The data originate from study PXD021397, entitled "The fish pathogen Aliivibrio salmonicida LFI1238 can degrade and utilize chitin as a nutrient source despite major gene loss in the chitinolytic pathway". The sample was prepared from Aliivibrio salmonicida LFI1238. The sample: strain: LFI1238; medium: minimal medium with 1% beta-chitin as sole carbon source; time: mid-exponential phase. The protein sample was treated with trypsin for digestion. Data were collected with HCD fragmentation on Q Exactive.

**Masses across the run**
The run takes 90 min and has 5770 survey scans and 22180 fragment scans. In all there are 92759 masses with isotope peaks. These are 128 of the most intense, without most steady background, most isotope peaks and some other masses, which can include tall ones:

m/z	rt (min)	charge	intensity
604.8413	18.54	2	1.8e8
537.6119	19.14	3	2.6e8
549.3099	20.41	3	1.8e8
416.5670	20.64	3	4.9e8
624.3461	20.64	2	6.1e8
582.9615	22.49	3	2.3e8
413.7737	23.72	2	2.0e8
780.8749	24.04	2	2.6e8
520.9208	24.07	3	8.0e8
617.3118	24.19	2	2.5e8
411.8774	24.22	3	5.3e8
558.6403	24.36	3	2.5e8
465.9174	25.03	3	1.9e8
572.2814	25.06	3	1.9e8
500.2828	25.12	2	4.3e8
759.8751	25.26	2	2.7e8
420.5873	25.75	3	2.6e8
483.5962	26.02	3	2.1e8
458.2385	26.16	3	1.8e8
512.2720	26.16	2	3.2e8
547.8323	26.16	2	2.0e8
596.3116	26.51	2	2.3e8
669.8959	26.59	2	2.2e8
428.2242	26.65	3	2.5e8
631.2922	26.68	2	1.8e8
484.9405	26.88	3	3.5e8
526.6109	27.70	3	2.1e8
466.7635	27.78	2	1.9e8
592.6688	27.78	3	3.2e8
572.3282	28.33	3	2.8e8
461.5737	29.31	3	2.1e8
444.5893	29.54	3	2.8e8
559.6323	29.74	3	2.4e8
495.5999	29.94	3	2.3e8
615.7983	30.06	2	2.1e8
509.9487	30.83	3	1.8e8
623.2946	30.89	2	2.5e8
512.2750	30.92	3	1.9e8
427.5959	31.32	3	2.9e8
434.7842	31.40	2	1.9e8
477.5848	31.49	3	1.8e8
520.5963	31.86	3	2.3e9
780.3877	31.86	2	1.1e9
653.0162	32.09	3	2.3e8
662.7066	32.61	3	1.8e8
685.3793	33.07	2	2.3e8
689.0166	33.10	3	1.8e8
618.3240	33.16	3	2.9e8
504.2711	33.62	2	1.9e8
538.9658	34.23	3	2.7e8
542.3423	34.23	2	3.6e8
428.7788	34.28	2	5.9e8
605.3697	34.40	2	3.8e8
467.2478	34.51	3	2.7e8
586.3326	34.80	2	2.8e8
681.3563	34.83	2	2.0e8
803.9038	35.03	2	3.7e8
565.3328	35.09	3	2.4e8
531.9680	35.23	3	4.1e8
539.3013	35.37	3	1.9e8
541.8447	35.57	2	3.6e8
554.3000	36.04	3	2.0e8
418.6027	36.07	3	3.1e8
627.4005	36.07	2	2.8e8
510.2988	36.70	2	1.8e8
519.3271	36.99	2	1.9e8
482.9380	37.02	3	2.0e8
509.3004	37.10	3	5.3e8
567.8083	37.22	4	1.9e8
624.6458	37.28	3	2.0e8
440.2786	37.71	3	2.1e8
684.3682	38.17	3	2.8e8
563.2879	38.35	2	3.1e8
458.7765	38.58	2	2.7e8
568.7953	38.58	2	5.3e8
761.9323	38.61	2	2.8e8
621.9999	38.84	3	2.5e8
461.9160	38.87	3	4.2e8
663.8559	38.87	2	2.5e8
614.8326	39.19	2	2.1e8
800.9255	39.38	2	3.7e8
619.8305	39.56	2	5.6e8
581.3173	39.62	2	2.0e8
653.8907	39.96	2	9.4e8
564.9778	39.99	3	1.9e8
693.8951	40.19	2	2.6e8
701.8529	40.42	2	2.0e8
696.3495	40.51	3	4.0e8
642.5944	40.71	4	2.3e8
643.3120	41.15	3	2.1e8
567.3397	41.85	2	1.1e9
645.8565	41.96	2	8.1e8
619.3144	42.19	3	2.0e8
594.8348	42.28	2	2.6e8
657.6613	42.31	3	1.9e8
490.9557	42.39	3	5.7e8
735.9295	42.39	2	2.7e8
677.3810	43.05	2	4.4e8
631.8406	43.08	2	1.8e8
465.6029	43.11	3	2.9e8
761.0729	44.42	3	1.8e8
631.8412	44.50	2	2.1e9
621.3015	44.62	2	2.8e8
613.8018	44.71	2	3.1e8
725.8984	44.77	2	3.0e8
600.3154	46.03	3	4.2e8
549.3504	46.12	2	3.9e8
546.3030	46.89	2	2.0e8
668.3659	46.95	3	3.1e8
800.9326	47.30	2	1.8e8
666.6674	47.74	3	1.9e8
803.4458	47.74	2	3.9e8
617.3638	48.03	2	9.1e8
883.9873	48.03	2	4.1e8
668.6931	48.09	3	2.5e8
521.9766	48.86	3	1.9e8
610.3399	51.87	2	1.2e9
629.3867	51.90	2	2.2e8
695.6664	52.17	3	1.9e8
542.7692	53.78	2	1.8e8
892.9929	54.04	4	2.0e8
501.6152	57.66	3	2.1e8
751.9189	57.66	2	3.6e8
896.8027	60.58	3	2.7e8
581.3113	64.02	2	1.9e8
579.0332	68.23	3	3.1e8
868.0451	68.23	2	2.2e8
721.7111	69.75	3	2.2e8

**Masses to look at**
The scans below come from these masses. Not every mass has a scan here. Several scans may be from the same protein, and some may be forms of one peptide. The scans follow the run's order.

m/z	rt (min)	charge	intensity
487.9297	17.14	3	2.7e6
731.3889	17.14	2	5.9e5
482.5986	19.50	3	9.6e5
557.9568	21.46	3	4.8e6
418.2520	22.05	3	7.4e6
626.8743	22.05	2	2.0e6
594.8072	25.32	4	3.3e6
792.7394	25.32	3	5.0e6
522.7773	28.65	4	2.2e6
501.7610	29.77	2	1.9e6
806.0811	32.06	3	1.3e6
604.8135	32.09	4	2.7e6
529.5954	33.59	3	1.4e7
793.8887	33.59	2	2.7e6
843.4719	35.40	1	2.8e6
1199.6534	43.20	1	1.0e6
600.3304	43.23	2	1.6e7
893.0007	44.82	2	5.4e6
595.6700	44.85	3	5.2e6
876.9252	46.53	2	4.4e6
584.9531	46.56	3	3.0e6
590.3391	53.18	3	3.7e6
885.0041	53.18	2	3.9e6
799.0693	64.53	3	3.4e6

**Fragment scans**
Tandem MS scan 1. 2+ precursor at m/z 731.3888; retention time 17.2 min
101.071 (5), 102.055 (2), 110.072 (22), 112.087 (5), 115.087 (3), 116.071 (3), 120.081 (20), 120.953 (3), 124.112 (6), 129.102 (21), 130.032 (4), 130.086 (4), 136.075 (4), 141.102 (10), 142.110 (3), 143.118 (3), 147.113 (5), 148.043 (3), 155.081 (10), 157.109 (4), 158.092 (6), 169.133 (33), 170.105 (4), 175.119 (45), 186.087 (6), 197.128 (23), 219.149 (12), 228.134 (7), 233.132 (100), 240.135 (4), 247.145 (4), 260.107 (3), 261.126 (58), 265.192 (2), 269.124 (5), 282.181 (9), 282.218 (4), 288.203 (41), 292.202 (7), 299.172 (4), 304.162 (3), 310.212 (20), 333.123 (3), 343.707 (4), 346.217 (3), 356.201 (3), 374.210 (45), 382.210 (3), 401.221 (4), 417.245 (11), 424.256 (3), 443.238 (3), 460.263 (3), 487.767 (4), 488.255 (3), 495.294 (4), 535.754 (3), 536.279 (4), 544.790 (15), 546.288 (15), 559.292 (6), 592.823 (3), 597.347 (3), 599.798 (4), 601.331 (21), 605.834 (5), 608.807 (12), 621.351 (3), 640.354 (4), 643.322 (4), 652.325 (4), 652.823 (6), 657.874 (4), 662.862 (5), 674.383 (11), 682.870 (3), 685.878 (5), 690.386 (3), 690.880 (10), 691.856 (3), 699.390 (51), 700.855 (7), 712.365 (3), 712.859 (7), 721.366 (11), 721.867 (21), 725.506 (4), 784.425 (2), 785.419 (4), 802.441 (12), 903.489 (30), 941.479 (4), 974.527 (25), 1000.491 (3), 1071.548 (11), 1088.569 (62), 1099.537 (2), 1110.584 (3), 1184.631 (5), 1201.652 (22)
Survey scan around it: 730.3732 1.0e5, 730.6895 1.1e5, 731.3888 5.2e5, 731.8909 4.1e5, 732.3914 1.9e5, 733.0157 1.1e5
Proposed sequence: M[Oxidation]LINATQKEELR, 99%
Protein: Ribonuclease E (rne, B6EIZ2)
Identified fragments: y1 at 175.12 | y2 at 288.20 | y3 at 417.25 | y4 at 546.29 | y5 at 674.38 | y6 at 802.44 | y7 at 903.49 | y8 at 974.53 | y8++ at 487.77 | y9 at 1088.57 | y9++ at 544.79 | y10 at 1201.65 | y10++ at 601.33 | y11++ at 657.87 | b2 at 261.13 | b3 at 374.21 | b4 at 488.26 | b5 at 559.29 | y1-H2O at 157.11 | y1-NH3 at 158.09 | y6-H2O at 784.43 | y6-NH3 at 785.42 | y9-NH3 at 1071.55 | y9-NH3++ at 536.28 | y10-NH3 at 1184.63 | b2-CH4SO at 197.13 | b3-CH4SO at 310.21 | b3-H2O at 356.20 | b4-CH4SO at 424.26 | b5-CH4SO at 495.29 | b10-CH4SO at 1110.58 | a2 at 233.13 | a3 at 346.22 | precursor-CH4SO++ at 699.39 | int. NA at 186.09 | int. IN at 228.13 | int. INA at 299.17 | imm(Q) at 101.07 | imm(E) at 102.06 | imm(R-NH3) at 112.09

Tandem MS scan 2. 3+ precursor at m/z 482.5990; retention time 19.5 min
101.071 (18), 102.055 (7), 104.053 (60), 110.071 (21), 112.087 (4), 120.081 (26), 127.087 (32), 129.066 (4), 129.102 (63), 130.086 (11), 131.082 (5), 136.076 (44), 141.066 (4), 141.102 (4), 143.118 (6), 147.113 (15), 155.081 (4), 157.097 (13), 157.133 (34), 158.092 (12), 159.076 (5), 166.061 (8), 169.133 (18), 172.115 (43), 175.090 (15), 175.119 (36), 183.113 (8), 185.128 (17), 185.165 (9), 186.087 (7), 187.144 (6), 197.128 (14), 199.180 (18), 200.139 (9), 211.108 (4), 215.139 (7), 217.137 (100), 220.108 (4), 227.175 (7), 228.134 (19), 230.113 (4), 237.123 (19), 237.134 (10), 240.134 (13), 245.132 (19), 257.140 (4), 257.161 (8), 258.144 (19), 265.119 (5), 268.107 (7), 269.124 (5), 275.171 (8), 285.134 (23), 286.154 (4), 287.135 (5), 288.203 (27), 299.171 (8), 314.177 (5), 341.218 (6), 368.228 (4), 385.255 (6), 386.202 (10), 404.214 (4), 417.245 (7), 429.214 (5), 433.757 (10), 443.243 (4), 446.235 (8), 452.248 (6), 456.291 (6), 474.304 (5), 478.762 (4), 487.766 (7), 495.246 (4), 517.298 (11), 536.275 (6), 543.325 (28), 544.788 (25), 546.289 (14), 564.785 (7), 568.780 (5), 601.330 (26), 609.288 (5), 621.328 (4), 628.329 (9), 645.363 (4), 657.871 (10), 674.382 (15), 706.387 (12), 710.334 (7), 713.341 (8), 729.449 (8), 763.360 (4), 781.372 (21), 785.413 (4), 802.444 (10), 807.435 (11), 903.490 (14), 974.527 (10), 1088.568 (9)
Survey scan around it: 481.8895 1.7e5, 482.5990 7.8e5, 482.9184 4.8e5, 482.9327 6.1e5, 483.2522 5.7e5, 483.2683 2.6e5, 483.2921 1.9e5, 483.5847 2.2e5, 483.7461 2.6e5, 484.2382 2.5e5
Compared with scan 1, this peptide measures about 15.99 Da lighter. Recurring here: that scan's y6, y7, y8, y8++, y9, y9++, y10++ and y11++. Shifted by that mass: scan 1's b2 to 245.13.
Proposed sequence: MLINATQKEELR, 99%
Protein: Ribonuclease E (rne, B6EIZ2)
Identified fragments: y1 at 175.12 | y2 at 288.20 | y3 at 417.25 | y4 at 546.29 | y5 at 674.38 | y6 at 802.44 | y7 at 903.49 | y7++ at 452.25 | y8 at 974.53 | y8++ at 487.77 | y9 at 1088.57 | y9++ at 544.79 | y10++ at 601.33 | y11++ at 657.87 | b2 at 245.13 | y1-NH3 at 158.09 | y6-NH3 at 785.41 | y7-H2O++ at 443.24 | y8-H2O++ at 478.76 | y9-NH3++ at 536.28 | a2 at 217.14 | int. NAT-H2O at 269.12 | int. NAT at 287.14 | int. INA at 299.17 | int. LIN at 341.22 | int. QKE at 386.20 | imm(Q) at 101.07 | imm(E) at 102.06 | imm(M) at 104.05 | imm(R-NH3) at 112.09
Another precursor seems to contribute: GVTYSAPLR, 2+, precursor 482.27. Ions: b2 at 157.10 | b3 at 258.14 | y3 at 385.26 | y4 at 456.29 | y5 at 543.33 | y6 at 706.39 | y7 at 807.44

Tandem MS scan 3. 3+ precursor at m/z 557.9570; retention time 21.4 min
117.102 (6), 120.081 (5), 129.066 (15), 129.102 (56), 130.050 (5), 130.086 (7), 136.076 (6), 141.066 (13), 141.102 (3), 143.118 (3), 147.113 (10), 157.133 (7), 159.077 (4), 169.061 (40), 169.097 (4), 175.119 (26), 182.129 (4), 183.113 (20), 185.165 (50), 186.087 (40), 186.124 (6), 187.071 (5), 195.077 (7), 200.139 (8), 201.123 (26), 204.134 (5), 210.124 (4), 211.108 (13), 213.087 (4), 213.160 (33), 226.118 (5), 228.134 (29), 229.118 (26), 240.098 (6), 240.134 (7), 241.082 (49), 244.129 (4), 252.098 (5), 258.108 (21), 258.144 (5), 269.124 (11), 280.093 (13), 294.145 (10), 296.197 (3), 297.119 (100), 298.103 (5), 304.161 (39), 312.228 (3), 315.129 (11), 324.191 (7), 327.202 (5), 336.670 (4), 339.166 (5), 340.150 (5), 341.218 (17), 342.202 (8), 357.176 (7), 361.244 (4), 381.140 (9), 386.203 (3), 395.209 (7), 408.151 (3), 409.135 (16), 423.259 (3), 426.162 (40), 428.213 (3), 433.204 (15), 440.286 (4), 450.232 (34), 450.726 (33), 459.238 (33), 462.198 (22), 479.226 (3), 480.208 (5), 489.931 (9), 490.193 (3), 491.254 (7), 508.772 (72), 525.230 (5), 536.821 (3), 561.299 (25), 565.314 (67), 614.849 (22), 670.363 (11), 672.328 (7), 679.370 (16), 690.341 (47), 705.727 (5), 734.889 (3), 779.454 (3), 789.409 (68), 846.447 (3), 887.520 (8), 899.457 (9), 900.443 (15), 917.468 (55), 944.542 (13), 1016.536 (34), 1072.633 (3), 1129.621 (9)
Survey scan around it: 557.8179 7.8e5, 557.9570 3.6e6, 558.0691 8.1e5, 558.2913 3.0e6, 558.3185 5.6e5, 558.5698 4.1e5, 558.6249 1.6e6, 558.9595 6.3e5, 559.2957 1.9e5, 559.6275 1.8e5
Proposed sequence: EGQEVIVQVEKEER, 99%
Protein: Ribonuclease E (rne, B6EIZ2)
Identified fragments: y1 at 175.12 | y2 at 304.16 | y3 at 433.20 | y4 at 561.30 | y5 at 690.34 | y6 at 789.41 | y6++ at 395.21 | y7 at 917.47 | y7++ at 459.24 | y8 at 1016.54 | y8++ at 508.77 | y9 at 1129.62 | y9++ at 565.31 | y10++ at 614.85 | y11++ at 679.37 | b2 at 187.07 | b3 at 315.13 | y5-H2O at 672.33 | y5-H2O++ at 336.67 | y6-H2O++ at 386.20 | y7-H2O at 899.46 | y7-NH3 at 900.44 | y7-H2O++ at 450.23 | y7-NH3++ at 450.73 | y11-H2O++ at 670.36 | y12-NH3++ at 734.89 | b2-H2O at 169.06 | b3-H2O at 297.12 | b3-NH3 at 298.10 | b4-H2O at 426.16 | b5-H2O at 525.23 | a2 at 159.08 | int. VI-CO at 185.17 | int. GQ at 186.09 | int. VQ-CO at 200.14 | int. EV-CO at 201.12 | int. EV-H2O at 211.11 | int. VI at 213.16 | int. VQ at 228.13 | int. EV at 229.12 | int. QE-H2O at 240.10 | int. EK-H2O at 240.13 | int. QE at 258.11 | int. EK at 258.14 | int. VIV at 312.23 | int. EVI-H2O at 324.19 | int. VQV at 327.20 | int. QEV-H2O at 339.17 | int. IVQ at 341.22 | int. EVI at 342.20 | int. QEV at 357.18 | int. VIVQ at 440.29

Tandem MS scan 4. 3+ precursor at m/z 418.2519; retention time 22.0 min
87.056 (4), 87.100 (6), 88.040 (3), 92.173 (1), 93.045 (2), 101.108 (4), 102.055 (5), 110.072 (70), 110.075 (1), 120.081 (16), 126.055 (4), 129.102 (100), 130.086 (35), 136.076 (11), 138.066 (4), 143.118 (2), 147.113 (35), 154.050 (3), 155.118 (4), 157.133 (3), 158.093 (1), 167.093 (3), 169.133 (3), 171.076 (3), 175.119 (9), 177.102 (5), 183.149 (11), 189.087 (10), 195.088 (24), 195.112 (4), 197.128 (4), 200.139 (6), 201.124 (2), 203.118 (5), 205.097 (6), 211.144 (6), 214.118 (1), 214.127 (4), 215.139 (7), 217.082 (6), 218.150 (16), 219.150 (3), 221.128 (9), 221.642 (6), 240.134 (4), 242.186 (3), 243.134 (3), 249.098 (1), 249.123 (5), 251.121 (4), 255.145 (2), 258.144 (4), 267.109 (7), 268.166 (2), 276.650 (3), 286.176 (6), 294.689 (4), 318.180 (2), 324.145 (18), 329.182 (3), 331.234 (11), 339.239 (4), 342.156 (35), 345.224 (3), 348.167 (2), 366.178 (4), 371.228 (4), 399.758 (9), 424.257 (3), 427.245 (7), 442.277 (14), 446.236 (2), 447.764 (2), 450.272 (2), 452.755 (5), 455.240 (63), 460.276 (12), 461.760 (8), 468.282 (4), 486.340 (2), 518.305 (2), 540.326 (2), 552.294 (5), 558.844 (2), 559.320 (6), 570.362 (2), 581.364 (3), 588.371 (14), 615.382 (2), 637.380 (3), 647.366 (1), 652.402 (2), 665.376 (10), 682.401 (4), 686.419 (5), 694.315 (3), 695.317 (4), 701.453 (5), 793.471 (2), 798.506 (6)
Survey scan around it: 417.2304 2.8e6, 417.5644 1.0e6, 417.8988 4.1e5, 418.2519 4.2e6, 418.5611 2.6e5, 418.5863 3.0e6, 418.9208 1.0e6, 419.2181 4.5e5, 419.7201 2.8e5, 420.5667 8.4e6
Proposed sequence: HGFLPLKEIAK, 99%
Protein: Ribonuclease E (rne, B6EIZ2)
Identified fragments: y1 at 147.11 | y2 at 218.15 | y3 at 331.23 | y4 at 460.28 | y5 at 588.37 | y5++ at 294.69 | y6 at 701.45 | y7 at 798.51 | y7++ at 399.76 | b2 at 195.09 | b3 at 342.16 | b4 at 455.24 | b5 at 552.29 | b5++ at 276.65 | b6 at 665.38 | b7 at 793.47 | b8++ at 461.76 | b9++ at 518.31 | y1-H2O at 129.10 | y1-NH3 at 130.09 | y2-H2O at 200.14 | y2-NH3 at 201.12 | y5-H2O at 570.36 | y5-NH3++ at 286.18 | b3-H2O at 324.15 | b6-H2O at 647.37 | b8-H2O++ at 452.76 | a2 at 167.09 | a4 at 427.25 | a6 at 637.38 | int. GF-CO at 177.10 | int. LP-CO at 183.15 | int. GF at 205.10 | int. LP at 211.14 | int. EI-CO at 215.14 | int. KE-H2O at 240.13 | int. LK at 242.19 | int. EI at 243.13 | int. KE at 258.14 | int. GFL at 318.18 | int. PLK at 339.24 | int. LKE at 371.23 | int. PLKE at 468.28 | int. PLKEI at 581.36 | int. PLKEIA at 652.40 | imm(K) at 101.11 | imm(E) at 102.06 | imm(H) at 110.07 | imm(F) at 120.08

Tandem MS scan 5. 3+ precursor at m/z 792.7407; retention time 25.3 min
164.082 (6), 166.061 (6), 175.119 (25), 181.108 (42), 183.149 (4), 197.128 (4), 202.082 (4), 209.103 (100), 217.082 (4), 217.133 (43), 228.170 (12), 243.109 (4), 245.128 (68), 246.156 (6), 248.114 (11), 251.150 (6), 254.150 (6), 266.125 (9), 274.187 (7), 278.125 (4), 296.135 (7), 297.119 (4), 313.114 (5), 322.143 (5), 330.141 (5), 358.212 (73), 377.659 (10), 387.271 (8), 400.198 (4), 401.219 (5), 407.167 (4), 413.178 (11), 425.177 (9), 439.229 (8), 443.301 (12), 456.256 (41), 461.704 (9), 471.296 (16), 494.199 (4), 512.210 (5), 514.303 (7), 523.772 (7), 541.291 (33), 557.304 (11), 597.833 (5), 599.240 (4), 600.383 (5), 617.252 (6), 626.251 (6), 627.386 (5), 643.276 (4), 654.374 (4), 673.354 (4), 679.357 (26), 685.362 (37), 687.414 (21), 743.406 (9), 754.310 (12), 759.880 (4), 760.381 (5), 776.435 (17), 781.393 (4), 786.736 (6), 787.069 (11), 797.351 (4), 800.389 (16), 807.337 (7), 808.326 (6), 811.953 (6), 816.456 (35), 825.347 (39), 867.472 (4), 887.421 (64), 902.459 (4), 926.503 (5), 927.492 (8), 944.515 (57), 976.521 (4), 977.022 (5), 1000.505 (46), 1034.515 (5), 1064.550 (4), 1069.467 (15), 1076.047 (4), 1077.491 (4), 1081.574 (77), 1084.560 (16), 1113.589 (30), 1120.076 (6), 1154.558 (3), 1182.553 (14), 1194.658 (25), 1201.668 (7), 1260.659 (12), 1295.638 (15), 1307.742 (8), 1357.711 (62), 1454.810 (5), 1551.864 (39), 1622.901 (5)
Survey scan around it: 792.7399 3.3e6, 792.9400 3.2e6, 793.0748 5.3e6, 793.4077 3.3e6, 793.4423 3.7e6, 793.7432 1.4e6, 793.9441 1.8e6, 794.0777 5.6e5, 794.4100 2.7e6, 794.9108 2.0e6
Proposed sequence: HASESNQAPFLIHQESNVIVR, 99%
Protein: Ribonuclease E (rne, B6EIZ2)
Identified fragments: y1 at 175.12 | y2 at 274.19 | y3 at 387.27 | y5 at 600.38 | y6 at 687.41 | y7 at 816.46 | y8 at 944.52 | y9 at 1081.57 | y9++ at 541.29 | y10 at 1194.66 | y10++ at 597.83 | y11 at 1307.74 | y11++ at 654.37 | y12 at 1454.81 | y13 at 1551.86 | y13++ at 776.44 | y14 at 1622.90 | y14++ at 811.95 | y17++ at 976.52 | y19++ at 1084.56 | y20++ at 1120.08 | b2 at 209.10 | b3 at 296.14 | b4 at 425.18 | b5 at 512.21 | b6 at 626.25 | b7 at 754.31 | b7++ at 377.66 | b8 at 825.35 | b8++ at 413.18 | b9++ at 461.70 | b10 at 1069.47 | b11 at 1182.55 | b12 at 1295.64 | y8-H2O at 926.50 | y8-NH3 at 927.49 | y9-NH3 at 1064.55 | y15-NH3++ at 867.47 | y19-NH3++ at 1076.05 | b3-H2O at 278.13 | b4-H2O at 407.17 | b5-H2O at 494.20 | b8-H2O at 807.34 | b8-NH3 at 808.33 | a2 at 181.11 | a8 at 797.35 | a11 at 1154.56 | precursor-H2O+++ at 786.74 | precursor-NH3+++ at 787.07 | int. SN at 202.08 | int. SE at 217.08 | int. PF-CO at 217.13 | int. NQ at 243.11 | int. PF at 245.13 | int. IH at 251.15 | int. HQ at 266.13 | int. SNQ at 330.14 | int. PFL at 358.21 | int. PFLI at 471.30 | y17++ isotope at 977.02

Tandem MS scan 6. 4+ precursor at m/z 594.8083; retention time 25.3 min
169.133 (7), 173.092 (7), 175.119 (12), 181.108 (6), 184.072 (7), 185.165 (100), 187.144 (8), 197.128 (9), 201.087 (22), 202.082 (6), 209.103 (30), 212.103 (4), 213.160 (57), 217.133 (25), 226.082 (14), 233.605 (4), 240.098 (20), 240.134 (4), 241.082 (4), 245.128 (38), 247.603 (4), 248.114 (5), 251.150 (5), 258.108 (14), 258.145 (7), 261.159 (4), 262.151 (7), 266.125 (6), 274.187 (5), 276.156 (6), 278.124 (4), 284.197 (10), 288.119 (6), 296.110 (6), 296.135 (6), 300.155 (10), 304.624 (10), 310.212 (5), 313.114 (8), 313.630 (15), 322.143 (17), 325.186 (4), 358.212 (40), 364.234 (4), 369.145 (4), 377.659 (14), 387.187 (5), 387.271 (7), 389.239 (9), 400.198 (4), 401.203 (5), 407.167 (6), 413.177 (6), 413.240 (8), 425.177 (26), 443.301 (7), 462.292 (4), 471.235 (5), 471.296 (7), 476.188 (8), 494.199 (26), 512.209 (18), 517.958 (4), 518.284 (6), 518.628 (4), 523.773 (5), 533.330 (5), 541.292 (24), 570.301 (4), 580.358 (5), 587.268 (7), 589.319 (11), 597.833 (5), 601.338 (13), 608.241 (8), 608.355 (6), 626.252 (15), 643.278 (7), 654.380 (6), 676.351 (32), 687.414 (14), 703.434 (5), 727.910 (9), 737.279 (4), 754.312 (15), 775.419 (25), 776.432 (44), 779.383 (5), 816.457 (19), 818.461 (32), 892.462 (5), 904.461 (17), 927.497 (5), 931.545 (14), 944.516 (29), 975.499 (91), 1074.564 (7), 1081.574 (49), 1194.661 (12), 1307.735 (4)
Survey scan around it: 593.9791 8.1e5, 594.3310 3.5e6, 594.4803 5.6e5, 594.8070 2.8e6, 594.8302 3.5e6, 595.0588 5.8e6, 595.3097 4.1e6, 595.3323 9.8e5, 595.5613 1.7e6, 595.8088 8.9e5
Same neutral mass as scan 5, in a different charge state and at about the same time. Shared peaks include that scan's y8, y9, y9++, y10, y10++, y11, y11++ and y13++.
Proposed sequence: HASESNQAPFLIHQESNVIVR, 99%
Protein: Ribonuclease E (rne, B6EIZ2)
Identified fragments: y1 at 175.12 | y2 at 274.19 | y3 at 387.27 | y6 at 687.41 | y7 at 816.46 | y8 at 944.52 | y9 at 1081.57 | y9++ at 541.29 | y10 at 1194.66 | y10++ at 597.83 | y11 at 1307.74 | y11++ at 654.38 | y12++ at 727.91 | y13++ at 776.43 | y13+++ at 517.96 | b2 at 209.10 | b3 at 296.14 | b4 at 425.18 | b5 at 512.21 | b6 at 626.25 | b6++ at 313.63 | b7 at 754.31 | b7++ at 377.66 | b8++ at 413.18 | y8-NH3 at 927.50 | y10-NH3++ at 589.32 | b3-H2O at 278.12 | b4-H2O at 407.17 | b5-H2O at 494.20 | b5-H2O++ at 247.60 | b6-H2O at 608.24 | b6-H2O++ at 304.62 | b7-NH3 at 737.28 | b7-NH3++ at 369.15 | a2 at 181.11 | int. ASE at 288.12 | int. PFL at 358.21 | int. LIH at 364.23 | int. PFLI at 471.30 | int. PFLIH at 608.36

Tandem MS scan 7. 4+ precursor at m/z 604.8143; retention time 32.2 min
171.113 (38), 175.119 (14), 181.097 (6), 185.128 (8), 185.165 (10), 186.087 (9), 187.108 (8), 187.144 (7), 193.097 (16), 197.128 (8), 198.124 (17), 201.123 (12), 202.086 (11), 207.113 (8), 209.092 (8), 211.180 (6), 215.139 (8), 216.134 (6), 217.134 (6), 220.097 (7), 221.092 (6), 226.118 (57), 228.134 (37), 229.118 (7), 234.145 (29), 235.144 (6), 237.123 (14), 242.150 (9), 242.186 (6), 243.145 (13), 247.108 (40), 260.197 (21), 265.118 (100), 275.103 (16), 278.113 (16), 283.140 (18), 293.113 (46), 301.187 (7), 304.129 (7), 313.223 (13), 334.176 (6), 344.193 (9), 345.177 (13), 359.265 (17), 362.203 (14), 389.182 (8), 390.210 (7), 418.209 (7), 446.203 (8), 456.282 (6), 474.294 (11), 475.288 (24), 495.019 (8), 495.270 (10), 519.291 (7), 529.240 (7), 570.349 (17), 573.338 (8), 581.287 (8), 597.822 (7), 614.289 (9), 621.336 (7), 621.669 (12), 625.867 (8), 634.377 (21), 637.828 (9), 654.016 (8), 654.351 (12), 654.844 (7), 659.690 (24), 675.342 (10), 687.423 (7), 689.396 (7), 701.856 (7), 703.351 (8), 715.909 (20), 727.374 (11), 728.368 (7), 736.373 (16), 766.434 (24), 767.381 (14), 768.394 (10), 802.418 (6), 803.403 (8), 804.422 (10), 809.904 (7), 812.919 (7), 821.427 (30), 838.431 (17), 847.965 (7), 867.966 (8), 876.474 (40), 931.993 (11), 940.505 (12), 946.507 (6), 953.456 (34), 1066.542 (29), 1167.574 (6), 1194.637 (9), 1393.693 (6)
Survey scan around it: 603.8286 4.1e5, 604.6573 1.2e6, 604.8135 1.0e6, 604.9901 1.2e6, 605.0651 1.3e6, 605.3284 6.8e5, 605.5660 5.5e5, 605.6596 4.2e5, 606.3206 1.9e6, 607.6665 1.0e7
Proposed sequence: EYFPQGYTYQGRPNIKDVLK, 99%
Protein: Ribonuclease E (rne, B6EIZ2)
Identified fragments: y2 at 260.20 | y3 at 359.27 | y4 at 474.29 | y10++ at 570.35 | y11++ at 634.38 | y12++ at 715.91 | y13++ at 766.43 | y14++ at 847.97 | y15++ at 876.47 | y16++ at 940.51 | y17+++ at 659.69 | y17++++ at 495.02 | b2 at 293.11 | y2-H2O at 242.19 | y4-H2O at 456.28 | y11-NH3++ at 625.87 | y15-NH3++ at 867.97 | y16-NH3++ at 931.99 | b2-H2O at 275.10 | a2 at 265.12 | int. PQG at 283.14 | int. PQGY at 446.20 | y17++++ isotope at 495.27
Another precursor seems to contribute: GIGLYNKLDAYELQSK, 3+, precursor 604.66. Ions: b2 at 171.11 | b3 at 228.13 | y2 at 234.15 | y3 at 362.20 | y4 at 475.29 | y7 at 838.43 | y8 at 953.46 | y9 at 1066.54 | y10 at 1194.64

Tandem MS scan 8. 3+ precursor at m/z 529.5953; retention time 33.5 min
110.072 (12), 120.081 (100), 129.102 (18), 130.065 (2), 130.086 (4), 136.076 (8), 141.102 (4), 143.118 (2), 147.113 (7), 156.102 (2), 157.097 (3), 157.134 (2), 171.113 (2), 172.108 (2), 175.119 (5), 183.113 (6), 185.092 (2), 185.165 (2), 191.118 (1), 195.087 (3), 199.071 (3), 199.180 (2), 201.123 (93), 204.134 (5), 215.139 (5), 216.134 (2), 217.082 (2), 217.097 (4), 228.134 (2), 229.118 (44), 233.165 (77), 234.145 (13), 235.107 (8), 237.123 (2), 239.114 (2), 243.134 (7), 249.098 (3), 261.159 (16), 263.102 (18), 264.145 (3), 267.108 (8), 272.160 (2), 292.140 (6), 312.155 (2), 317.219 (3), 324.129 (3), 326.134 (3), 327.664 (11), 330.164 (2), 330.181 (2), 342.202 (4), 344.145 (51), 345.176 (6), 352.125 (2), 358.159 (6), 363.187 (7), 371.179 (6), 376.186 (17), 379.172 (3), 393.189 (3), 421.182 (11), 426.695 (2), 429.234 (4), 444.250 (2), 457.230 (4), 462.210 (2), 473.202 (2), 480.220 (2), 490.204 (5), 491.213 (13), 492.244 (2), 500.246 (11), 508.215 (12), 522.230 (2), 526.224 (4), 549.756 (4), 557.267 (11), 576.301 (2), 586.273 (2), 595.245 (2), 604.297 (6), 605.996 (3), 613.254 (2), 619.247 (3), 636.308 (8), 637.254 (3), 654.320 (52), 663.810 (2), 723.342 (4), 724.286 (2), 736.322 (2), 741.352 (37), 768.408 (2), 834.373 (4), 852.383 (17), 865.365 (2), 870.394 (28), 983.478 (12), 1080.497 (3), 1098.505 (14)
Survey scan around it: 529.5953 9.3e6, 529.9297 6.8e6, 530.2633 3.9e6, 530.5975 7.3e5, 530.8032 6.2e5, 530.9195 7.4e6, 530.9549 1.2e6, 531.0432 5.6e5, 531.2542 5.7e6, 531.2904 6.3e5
Proposed sequence: LFDLDIESPGHESK, 99%
Protein: Ribonuclease E (rne, B6EIZ2)
Identified fragments: y1 at 147.11 | y2 at 234.15 | y3 at 363.19 | y4 at 500.25 | y5 at 557.27 | y6 at 654.32 | y6++ at 327.66 | y7 at 741.35 | y7++ at 371.18 | y8 at 870.39 | y9 at 983.48 | y9++ at 492.24 | y10 at 1098.51 | y10++ at 549.76 | y12++ at 663.81 | b2 at 261.16 | b3 at 376.19 | b5 at 604.30 | y1-H2O at 129.10 | y1-NH3 at 130.09 | y2-H2O at 216.13 | y3-H2O at 345.18 | y6-H2O at 636.31 | y7-H2O at 723.34 | y8-H2O at 852.38 | y8-H2O++ at 426.70 | y10-H2O at 1080.50 | a2 at 233.17 | a5 at 576.30 | int. SP-CO at 157.10 | int. SP at 185.09 | int. GH at 195.09 | int. ES-H2O at 199.07 | int. DL-CO at 201.12 | int. IE-CO at 215.14 | int. ES at 217.08 | int. DL at 229.12 | int. FD-CO at 235.11 | int. HE-CO at 239.11 | int. IE at 243.13 | int. HE-H2O at 249.10 | int. FD at 263.10 | int. HE at 267.11 | int. PGH at 292.14 | int. IES-H2O at 312.16 | int. GHE at 324.13 | int. IES at 330.16 | int. LDI at 342.20 | int. DLD at 344.15 | int. DIE at 358.16 | int. SPGH at 379.17 | int. PGHE at 421.18 | int. DLDI at 457.23 | int. FDLD at 491.21 | int. PGHES at 508.22 | imm(H) at 110.07 | imm(F) at 120.08

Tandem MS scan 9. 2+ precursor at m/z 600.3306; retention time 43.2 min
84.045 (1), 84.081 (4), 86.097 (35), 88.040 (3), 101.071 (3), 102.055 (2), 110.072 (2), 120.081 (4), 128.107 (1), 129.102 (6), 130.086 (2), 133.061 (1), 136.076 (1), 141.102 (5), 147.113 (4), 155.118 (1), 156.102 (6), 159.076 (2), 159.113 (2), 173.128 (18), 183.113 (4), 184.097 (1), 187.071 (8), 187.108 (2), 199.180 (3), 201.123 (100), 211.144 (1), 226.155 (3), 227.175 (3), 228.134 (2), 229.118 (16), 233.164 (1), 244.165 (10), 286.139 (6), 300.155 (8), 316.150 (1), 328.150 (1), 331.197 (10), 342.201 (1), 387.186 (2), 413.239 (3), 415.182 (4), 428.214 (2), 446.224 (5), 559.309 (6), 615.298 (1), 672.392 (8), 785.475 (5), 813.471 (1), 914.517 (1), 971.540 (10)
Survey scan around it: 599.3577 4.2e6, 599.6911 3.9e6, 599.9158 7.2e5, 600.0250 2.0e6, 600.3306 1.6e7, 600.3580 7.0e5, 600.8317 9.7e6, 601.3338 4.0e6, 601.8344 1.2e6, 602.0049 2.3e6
Proposed sequence: DIGEILIDSPK, 99%
Protein: Ribonuclease E (rne, B6EIZ2)
Identified fragments: y1 at 147.11 | y2 at 244.17 | y3 at 331.20 | y4 at 446.22 | y5 at 559.31 | y6 at 672.39 | y7 at 785.48 | y8 at 914.52 | y9 at 971.54 | b2 at 229.12 | b3 at 286.14 | b4 at 415.18 | y1-H2O at 129.10 | y1-NH3 at 130.09 | y2-H2O at 226.16 | y4-H2O at 428.21 | a1 at 88.04 | a2 at 201.12 | a4 at 387.19 | int. GE-CO at 159.08 | int. GE at 187.07 | int. IL-CO at 199.18 | int. IL at 227.18 | int. IGE at 300.16 | int. IDS at 316.15 | int. LID at 342.20 | int. IGEI at 413.24 | imm(E-H2O) at 84.05 | imm(K-NH3) at 84.08 | imm(L/I) at 86.10 | imm(E) at 102.06

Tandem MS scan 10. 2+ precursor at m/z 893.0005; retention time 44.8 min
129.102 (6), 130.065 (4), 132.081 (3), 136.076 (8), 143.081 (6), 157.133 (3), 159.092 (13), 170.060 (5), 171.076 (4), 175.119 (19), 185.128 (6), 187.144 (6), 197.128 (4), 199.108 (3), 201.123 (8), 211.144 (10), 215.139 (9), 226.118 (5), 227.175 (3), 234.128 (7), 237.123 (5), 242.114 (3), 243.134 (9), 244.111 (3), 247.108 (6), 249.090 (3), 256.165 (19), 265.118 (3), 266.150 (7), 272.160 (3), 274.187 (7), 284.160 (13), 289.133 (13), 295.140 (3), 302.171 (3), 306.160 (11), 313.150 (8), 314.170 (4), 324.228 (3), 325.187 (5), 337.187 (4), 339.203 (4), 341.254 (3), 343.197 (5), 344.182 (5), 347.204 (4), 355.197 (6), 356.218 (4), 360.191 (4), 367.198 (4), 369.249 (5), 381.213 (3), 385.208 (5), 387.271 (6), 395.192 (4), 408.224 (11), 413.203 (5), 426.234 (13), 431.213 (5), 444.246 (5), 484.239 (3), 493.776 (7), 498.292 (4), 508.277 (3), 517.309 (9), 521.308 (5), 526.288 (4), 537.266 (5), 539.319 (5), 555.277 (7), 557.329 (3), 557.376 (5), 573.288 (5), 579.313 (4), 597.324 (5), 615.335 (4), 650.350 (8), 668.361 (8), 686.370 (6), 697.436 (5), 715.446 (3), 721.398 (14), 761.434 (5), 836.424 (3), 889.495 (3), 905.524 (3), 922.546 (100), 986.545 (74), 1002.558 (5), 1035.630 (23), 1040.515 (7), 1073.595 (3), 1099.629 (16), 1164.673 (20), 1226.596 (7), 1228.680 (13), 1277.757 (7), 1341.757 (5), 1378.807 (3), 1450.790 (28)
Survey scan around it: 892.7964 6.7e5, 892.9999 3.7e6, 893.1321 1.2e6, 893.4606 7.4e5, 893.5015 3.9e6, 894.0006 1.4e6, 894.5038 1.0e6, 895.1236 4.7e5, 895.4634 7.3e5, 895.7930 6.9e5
Proposed sequence: AALSTLELPQGM[Oxidation]GLIVR, 99%
Protein: Ribonuclease E (rne, B6EIZ2)
Identified fragments: y1 at 175.12 | y2 at 274.19 | y3 at 387.27 | y5 at 557.38 | y7 at 761.43 | y8 at 889.50 | y9 at 986.55 | y9++ at 493.78 | y10 at 1099.63 | y11 at 1228.68 | y12 at 1341.76 | b2 at 143.08 | b3 at 256.17 | b4 at 343.20 | b5 at 444.25 | b6 at 557.33 | b7 at 686.37 | y7-CH4SO at 697.44 | y9-CH4SO at 922.55 | y10-CH4SO at 1035.63 | y11-CH4SO at 1164.67 | y12-CH4SO at 1277.76 | y13-CH4SO at 1378.81 | b4-H2O at 325.19 | b5-H2O at 426.23 | b6-H2O at 539.32 | b7-H2O at 668.36 | int. ALS at 272.16 | int. LST-H2O at 284.16 | int. LST at 302.17 | int. LPQ at 339.20 | int. TLE at 344.18 | int. LEL at 356.22 | int. STLE at 431.21

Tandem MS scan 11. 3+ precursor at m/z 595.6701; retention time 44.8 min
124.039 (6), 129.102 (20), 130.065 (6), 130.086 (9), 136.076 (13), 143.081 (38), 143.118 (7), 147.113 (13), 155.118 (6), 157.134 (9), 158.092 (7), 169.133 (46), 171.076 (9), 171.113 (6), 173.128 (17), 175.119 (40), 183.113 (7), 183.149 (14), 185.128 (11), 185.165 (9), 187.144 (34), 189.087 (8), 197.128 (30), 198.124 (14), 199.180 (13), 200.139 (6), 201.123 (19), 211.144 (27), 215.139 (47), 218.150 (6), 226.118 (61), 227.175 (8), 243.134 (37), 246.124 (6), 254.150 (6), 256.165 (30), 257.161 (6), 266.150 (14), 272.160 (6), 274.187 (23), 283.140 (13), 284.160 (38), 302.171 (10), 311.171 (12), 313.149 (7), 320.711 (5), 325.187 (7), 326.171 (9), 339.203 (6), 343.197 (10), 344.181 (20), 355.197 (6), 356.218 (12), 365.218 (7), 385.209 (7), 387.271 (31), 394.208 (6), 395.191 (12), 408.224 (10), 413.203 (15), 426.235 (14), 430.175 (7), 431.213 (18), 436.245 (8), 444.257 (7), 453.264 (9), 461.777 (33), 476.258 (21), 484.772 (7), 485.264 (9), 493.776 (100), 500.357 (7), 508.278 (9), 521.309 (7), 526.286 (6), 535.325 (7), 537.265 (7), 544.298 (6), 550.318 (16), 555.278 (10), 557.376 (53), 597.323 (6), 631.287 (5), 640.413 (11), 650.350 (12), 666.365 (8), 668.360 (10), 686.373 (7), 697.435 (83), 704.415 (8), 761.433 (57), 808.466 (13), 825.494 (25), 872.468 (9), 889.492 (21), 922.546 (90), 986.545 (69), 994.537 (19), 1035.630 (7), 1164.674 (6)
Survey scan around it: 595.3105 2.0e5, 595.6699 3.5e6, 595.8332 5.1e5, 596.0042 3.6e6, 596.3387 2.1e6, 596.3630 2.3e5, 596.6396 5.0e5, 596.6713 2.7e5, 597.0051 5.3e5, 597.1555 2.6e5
Same neutral mass as scan 10, at another charge and at about the same time. Recurring here: scan 10's y1, y2, y3, y5, y7, y8, y9 and y9++.
Proposed sequence: AALSTLELPQGM[Oxidation]GLIVR, 99%
Protein: Ribonuclease E (rne, B6EIZ2)
Identified fragments: y1 at 175.12 | y2 at 274.19 | y3 at 387.27 | y4 at 500.36 | y5 at 557.38 | y6 at 704.42 | y7 at 761.43 | y8 at 889.49 | y9 at 986.55 | y9++ at 493.78 | y10++ at 550.32 | b2 at 143.08 | b3 at 256.17 | b4 at 343.20 | b7 at 686.37 | y1-NH3 at 158.09 | y2-NH3 at 257.16 | y6-CH4SO at 640.41 | y7-CH4SO at 697.44 | y8-CH4SO at 825.49 | y8-NH3 at 872.47 | y9-CH4SO at 922.55 | y9-CH4SO++ at 461.78 | y9-NH3++ at 485.26 | y10-CH4SO at 1035.63 | y11-CH4SO at 1164.67 | b4-H2O at 325.19 | b5-H2O at 426.24 | b7-H2O at 668.36 | int. ALS-H2O at 254.15 | int. ALS at 272.16 | int. PQG at 283.14 | int. LST-H2O at 284.16 | int. LST at 302.17 | int. TLE-H2O at 326.17 | int. LPQ at 339.20 | int. TLE at 344.18 | int. LEL at 356.22 | int. PQGM[Oxidation] at 430.18 | int. STLE at 431.21
Another precursor seems to contribute: PVNTIMGLFAK, 2+, precursor 595.83. Ions: y1 at 147.11 | b2 at 197.13 | y2 at 218.15 | b3 at 311.17 | y3 at 365.22 | y5 at 535.33 | y6 at 666.37 | y9 at 994.54

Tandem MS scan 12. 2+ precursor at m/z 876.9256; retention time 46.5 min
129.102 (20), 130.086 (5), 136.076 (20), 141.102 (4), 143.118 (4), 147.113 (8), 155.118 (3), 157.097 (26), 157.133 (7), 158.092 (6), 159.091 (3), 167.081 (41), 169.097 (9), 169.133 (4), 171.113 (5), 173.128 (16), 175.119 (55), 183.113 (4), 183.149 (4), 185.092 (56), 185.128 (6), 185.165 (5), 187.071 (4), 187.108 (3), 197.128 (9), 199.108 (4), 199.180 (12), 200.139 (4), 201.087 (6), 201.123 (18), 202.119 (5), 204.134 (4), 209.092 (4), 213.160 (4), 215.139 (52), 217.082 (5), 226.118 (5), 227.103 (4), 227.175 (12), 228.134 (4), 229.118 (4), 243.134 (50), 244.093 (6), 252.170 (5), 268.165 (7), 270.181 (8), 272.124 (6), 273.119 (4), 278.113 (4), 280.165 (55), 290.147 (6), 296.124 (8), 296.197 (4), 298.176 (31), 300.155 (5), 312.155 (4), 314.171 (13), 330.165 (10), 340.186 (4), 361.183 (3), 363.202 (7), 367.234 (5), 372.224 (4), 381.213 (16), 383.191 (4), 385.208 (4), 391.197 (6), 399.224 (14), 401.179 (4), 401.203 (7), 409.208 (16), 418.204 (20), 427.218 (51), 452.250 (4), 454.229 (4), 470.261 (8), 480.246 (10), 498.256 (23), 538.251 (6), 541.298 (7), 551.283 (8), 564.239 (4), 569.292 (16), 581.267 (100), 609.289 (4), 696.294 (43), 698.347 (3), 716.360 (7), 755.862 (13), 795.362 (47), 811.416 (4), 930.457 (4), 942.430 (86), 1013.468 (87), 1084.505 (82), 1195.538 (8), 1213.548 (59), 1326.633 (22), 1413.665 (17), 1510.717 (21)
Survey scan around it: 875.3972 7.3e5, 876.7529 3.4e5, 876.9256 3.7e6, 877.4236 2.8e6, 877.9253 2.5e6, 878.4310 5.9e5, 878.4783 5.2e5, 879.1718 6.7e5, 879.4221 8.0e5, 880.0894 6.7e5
Proposed sequence: IEPSLEAAFVDYGADR, 99%
Protein: Ribonuclease E (rne, B6EIZ2)
Identified fragments: y1 at 175.12 | y2 at 290.15 | y3 at 361.18 | y4 at 418.20 | y5 at 581.27 | y6 at 696.29 | y7 at 795.36 | y8 at 942.43 | y9 at 1013.47 | y10 at 1084.51 | y11 at 1213.55 | y12 at 1326.63 | y13 at 1413.67 | y14 at 1510.72 | y14++ at 755.86 | b2 at 243.13 | b3 at 340.19 | b4 at 427.22 | b8 at 811.42 | y1-NH3 at 158.09 | y2-NH3 at 273.12 | y4-NH3 at 401.18 | y5-NH3 at 564.24 | y11-H2O at 1195.54 | b4-H2O at 409.21 | a2 at 215.14 | a4 at 399.22 | int. PS-CO at 157.10 | int. PS-H2O at 167.08 | int. SL-CO at 173.13 | int. SL-H2O at 183.11 | int. PS at 185.09 | int. AD at 187.07 | int. EP-CO at 199.11 | int. EA at 201.09 | int. SL at 201.12 | int. EP-H2O at 209.09 | int. EP at 227.10 | int. GAD at 244.09 | int. EAA at 272.12 | int. PSL-H2O at 280.17 | int. PSL at 298.18 | int. SLE-H2O at 312.16 | int. LEA at 314.17 | int. SLE at 330.17 | int. LEAA at 385.21 | int. SLEA at 401.20 | int. PSLEA at 498.26 | int. PSLEAA at 569.29 | imm(Y) at 136.08

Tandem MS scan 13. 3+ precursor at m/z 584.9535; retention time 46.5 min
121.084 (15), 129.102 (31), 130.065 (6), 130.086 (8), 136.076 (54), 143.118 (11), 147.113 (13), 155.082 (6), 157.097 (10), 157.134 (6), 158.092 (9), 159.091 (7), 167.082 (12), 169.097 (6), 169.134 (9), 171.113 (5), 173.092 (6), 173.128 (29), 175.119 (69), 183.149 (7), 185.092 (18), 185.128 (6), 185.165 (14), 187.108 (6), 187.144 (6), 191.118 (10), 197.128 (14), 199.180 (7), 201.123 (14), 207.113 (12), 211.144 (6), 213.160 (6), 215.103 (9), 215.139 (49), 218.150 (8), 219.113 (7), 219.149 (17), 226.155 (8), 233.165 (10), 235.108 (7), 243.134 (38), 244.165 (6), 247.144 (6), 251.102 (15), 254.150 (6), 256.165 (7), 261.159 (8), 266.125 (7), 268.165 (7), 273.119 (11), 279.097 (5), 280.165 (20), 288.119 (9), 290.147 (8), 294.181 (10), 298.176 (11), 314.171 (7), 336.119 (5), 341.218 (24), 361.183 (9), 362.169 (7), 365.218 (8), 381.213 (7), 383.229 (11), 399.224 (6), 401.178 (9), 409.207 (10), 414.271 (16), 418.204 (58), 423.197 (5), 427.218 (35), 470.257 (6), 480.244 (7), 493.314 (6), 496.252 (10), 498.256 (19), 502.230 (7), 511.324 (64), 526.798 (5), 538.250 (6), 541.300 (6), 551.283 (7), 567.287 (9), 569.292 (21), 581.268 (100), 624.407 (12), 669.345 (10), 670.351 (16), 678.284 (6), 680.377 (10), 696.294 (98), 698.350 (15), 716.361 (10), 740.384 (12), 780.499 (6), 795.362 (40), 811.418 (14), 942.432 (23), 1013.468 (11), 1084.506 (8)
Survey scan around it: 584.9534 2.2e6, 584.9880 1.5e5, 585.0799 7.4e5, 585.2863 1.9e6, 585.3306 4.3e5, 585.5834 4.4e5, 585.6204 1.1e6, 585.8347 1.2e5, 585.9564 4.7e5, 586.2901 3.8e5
Same neutral mass as scan 12, at another charge and at about the same time. Recurring here: that scan's y3, y4, y5, y6, y7, y8, y9 and y10.
Proposed sequence: IEPSLEAAFVDYGADR, 99%
Protein: Ribonuclease E (rne, B6EIZ2)
Identified fragments: y1 at 175.12 | y2 at 290.15 | y3 at 361.18 | y4 at 418.20 | y5 at 581.27 | y6 at 696.29 | y7 at 795.36 | y8 at 942.43 | y9 at 1013.47 | y10 at 1084.51 | b2 at 243.13 | b4 at 427.22 | b6 at 669.35 | b7 at 740.38 | b8 at 811.42 | y1-NH3 at 158.09 | y2-NH3 at 273.12 | y4-NH3 at 401.18 | y6-H2O at 678.28 | b4-H2O at 409.21 | a2 at 215.14 | a4 at 399.22 | int. PS-CO at 157.10 | int. PS-H2O at 167.08 | int. SL-CO at 173.13 | int. PS at 185.09 | int. VD-CO at 187.11 | int. AF-CO at 191.12 | int. SL at 201.12 | int. VD at 215.10 | int. AF at 219.11 | int. FV-CO at 219.15 | int. FV at 247.14 | int. DY-CO at 251.10 | int. DY at 279.10 | int. PSL-H2O at 280.17 | int. PSL at 298.18 | int. LEA at 314.17 | int. DYG at 336.12 | int. FVD at 362.17 | int. PSLEA at 498.26 | int. PSLEAA at 569.29 | imm(Y) at 136.08

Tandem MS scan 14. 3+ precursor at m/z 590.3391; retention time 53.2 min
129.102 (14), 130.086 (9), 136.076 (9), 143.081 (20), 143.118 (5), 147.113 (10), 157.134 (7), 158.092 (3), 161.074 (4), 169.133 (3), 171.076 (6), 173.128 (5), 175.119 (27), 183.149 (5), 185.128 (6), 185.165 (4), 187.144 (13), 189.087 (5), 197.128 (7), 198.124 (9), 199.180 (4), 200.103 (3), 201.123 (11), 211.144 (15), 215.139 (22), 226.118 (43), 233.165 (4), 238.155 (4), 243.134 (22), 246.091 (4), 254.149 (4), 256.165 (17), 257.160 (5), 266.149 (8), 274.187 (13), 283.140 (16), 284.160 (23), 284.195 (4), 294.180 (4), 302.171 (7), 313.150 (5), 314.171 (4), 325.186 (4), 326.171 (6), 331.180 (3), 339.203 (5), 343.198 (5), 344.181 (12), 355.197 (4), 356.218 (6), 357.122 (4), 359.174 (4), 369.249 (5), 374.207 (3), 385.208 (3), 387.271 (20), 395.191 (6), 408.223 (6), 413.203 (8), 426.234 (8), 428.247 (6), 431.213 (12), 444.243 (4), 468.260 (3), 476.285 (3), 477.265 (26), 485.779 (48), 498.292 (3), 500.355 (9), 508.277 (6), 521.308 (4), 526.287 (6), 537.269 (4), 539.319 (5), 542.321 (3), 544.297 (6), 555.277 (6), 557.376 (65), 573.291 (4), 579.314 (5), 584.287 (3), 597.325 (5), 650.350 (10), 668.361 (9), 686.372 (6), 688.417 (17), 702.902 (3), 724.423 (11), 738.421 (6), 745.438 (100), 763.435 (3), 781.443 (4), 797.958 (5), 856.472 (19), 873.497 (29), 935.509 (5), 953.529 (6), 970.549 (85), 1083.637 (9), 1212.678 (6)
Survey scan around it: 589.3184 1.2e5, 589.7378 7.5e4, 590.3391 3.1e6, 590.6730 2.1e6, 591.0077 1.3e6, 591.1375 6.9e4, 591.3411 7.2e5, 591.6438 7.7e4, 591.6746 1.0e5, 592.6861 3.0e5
Compared with scan 10, the neutral mass is about 15.99 Da lighter. The peaks in common include scan 10's b3, b4, b5, b7, y1, y2, y3 and y5. Shifted by that mass, divided by the ion's charge: scan 10's y7 to 745.44, y8 to 873.50, y9 to 970.55, y9++ to 485.78, y10 to 1083.64.
Proposed sequence: AALSTLELPQGMGLIVR, 99%
Protein: Ribonuclease E (rne, B6EIZ2)
Identified fragments: y1 at 175.12 | y2 at 274.19 | y3 at 387.27 | y4 at 500.36 | y5 at 557.38 | y6 at 688.42 | y7 at 745.44 | y8 at 873.50 | y9 at 970.55 | y9++ at 485.78 | y10 at 1083.64 | y10++ at 542.32 | y11 at 1212.68 | b2 at 143.08 | b3 at 256.17 | b4 at 343.20 | b5 at 444.24 | b7 at 686.37 | y1-NH3 at 158.09 | y2-NH3 at 257.16 | y8-NH3 at 856.47 | y9-NH3 at 953.53 | y9-NH3++ at 477.27 | b3-H2O at 238.16 | b4-H2O at 325.19 | b5-H2O at 426.23 | b6-H2O at 539.32 | b7-H2O at 668.36 | b8-H2O at 781.44 | int. AL-CO at 157.13 | int. ST-H2O at 171.08 | int. LS-CO at 173.13 | int. LP-CO at 183.15 | int. AL at 185.13 | int. TL-CO at 187.14 | int. ST at 189.09 | int. TL-H2O at 197.13 | int. PQ-CO at 198.12 | int. LS at 201.12 | int. LP at 211.14 | int. TL at 215.14 | int. PQ at 226.12 | int. LE at 243.13 | int. GMG at 246.09 | int. PQG at 283.14 | int. LST-H2O at 284.16 | int. GLI at 284.20 | int. LST at 302.17 | int. TLE-H2O at 326.17 | int. LPQ at 339.20 | int. TLE at 344.18 | int. LEL at 356.22 | int. GMGL at 359.17 | int. STLE at 431.21 | int. PQGMGL at 584.29

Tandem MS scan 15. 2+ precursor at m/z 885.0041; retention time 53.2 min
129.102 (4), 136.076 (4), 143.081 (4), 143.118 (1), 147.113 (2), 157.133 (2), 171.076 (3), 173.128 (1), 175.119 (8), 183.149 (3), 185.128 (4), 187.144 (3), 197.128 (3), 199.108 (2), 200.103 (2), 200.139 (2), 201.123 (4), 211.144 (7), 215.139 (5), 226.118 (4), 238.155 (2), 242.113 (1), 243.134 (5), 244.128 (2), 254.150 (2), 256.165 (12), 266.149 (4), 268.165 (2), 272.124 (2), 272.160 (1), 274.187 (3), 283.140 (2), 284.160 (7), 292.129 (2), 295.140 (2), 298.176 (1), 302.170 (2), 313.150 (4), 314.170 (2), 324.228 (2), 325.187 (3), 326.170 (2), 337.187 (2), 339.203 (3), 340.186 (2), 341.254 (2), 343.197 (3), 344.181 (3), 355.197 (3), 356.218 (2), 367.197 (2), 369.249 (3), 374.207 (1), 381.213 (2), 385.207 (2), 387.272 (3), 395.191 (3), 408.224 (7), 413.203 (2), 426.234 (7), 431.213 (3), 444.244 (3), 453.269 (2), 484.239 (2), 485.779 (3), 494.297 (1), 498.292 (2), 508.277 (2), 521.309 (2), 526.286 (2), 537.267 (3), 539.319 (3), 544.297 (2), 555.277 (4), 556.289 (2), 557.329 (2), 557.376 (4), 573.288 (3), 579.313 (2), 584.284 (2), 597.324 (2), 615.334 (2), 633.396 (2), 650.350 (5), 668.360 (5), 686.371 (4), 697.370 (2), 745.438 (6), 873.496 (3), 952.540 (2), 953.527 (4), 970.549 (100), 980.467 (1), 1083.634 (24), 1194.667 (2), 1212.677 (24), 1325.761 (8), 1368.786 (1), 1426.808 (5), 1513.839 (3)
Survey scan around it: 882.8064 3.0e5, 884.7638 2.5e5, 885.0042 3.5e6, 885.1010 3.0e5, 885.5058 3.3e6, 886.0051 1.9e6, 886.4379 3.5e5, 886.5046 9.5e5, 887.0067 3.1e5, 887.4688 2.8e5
The same neutral mass as scan 14, at another charge and at about the same time. Shared peaks include that scan's y3, y5, y7, y8, y9, y9++, y10 and y11.
Proposed sequence: AALSTLELPQGMGLIVR, 99%
Protein: Ribonuclease E (rne, B6EIZ2)
Identified fragments: y1 at 175.12 | y2 at 274.19 | y3 at 387.27 | y5 at 557.38 | y7 at 745.44 | y8 at 873.50 | y9 at 970.55 | y9++ at 485.78 | y10 at 1083.63 | y11 at 1212.68 | y12 at 1325.76 | y13 at 1426.81 | y14 at 1513.84 | b2 at 143.08 | b3 at 256.17 | b4 at 343.20 | b5 at 444.24 | b6 at 557.33 | b7 at 686.37 | y9-NH3 at 953.53 | y11-H2O at 1194.67 | b3-H2O at 238.16 | b4-H2O at 325.19 | b5-H2O at 426.23 | b6-H2O at 539.32 | b7-H2O at 668.36 | int. AL-CO at 157.13 | int. LS-CO at 173.13 | int. LP-CO at 183.15 | int. AL at 185.13 | int. TL-CO at 187.14 | int. TL-H2O at 197.13 | int. LS at 201.12 | int. LP at 211.14 | int. TL at 215.14 | int. PQ at 226.12 | int. LE at 243.13 | int. ALS-H2O at 254.15 | int. ALS at 272.16 | int. PQG at 283.14 | int. LST-H2O at 284.16 | int. LST at 302.17 | int. TLE-H2O at 326.17 | int. LPQ at 339.20 | int. ELP at 340.19 | int. TLE at 344.18 | int. LEL at 356.22 | int. STLE at 431.21 | int. LELP at 453.27 | int. PQGMGL at 584.28

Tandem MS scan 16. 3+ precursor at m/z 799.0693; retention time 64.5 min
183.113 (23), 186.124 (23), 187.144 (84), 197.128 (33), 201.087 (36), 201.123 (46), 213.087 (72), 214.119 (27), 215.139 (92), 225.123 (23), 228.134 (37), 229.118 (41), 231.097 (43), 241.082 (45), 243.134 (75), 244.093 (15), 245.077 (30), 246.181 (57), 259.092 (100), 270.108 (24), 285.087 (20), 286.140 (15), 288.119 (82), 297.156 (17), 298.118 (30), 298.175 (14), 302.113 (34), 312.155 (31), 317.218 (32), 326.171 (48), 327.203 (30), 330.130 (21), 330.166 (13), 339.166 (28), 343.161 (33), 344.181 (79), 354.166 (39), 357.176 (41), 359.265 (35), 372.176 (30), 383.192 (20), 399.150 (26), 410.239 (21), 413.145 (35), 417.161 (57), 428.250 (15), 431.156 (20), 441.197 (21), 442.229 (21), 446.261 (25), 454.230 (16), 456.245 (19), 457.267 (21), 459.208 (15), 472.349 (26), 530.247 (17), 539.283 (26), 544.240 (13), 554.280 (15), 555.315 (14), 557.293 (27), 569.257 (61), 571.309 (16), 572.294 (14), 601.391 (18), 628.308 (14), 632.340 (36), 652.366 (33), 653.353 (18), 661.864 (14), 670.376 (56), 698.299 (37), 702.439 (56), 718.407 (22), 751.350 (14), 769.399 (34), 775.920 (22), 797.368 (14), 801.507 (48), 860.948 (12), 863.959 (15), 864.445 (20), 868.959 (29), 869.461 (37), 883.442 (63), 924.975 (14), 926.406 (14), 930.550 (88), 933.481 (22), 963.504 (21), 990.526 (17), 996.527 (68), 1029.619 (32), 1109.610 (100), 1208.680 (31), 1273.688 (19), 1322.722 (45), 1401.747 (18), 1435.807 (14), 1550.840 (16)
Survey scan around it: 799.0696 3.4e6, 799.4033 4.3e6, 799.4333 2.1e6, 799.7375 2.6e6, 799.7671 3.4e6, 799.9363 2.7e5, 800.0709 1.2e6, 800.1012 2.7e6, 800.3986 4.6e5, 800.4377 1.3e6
Proposed sequence: SAEELEWDLNVLLNHWEAVK, 99%
Protein: Ribonuclease E (rne, B6EIZ2)
Identified fragments: y2 at 246.18 | y3 at 317.22 | y4 at 446.26 | y5 at 632.34 | y6 at 769.40 | y7 at 883.44 | y7++ at 442.23 | y8 at 996.53 | y9 at 1109.61 | y10 at 1208.68 | y11 at 1322.72 | y11++ at 661.86 | y12 at 1435.81 | y12++ at 718.41 | y13 at 1550.84 | y13++ at 775.92 | y14++ at 868.96 | y15++ at 933.48 | b3 at 288.12 | b4 at 417.16 | b5 at 530.25 | y4-H2O at 428.25 | y11-NH3++ at 653.35 | y15-NH3++ at 924.98 | b3-H2O at 270.11 | b4-H2O at 399.15 | int. LNV at 327.20 | int. AEE at 330.13 | int. DLN at 343.16 | int. EEL-H2O at 354.17 | int. EEL at 372.18 | int. EWD-H2O at 413.15 | int. EWD at 431.16 | int. LEWD at 544.24 | y14++ isotope at 869.46

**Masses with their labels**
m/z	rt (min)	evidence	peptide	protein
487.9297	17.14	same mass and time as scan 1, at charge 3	M[Oxidation]LINATQKEELR	rne
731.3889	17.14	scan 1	M[Oxidation]LINATQKEELR	rne
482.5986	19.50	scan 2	MLINATQKEELR	rne
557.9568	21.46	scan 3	EGQEVIVQVEKEER	rne
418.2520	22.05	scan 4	HGFLPLKEIAK	rne
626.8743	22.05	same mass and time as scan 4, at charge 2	HGFLPLKEIAK	rne
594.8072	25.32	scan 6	HASESNQAPFLIHQESNVIVR	rne
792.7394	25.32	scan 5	HASESNQAPFLIHQESNVIVR	rne
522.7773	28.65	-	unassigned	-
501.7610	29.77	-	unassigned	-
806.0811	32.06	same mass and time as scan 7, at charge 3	EYFPQGYTYQGRPNIKDVLK	rne
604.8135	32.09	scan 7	EYFPQGYTYQGRPNIKDVLK	rne
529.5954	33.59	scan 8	LFDLDIESPGHESK	rne
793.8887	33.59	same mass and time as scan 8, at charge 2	LFDLDIESPGHESK	rne
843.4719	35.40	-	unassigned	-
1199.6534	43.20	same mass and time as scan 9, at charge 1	DIGEILIDSPK	rne
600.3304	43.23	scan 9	DIGEILIDSPK	rne
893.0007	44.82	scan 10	AALSTLELPQGM[Oxidation]GLIVR	rne
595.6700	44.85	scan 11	AALSTLELPQGM[Oxidation]GLIVR	rne
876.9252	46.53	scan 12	IEPSLEAAFVDYGADR	rne
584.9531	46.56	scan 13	IEPSLEAAFVDYGADR	rne
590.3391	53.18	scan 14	AALSTLELPQGMGLIVR	rne
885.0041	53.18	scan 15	AALSTLELPQGMGLIVR	rne
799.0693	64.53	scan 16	SAEELEWDLNVLLNHWEAVK	rne

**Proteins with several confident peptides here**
- Scans 1, 2, 3, 4, 5, 6, 7, 8, 9, 10, 11, 12, 13, 14, 15 and 16: 10 peptides of Ribonuclease E (rne, B6EIZ2). These scans cover residues 4-15, 24-37, 49-109, 153-169, 176-216 and 225-235 of its 1015 residues.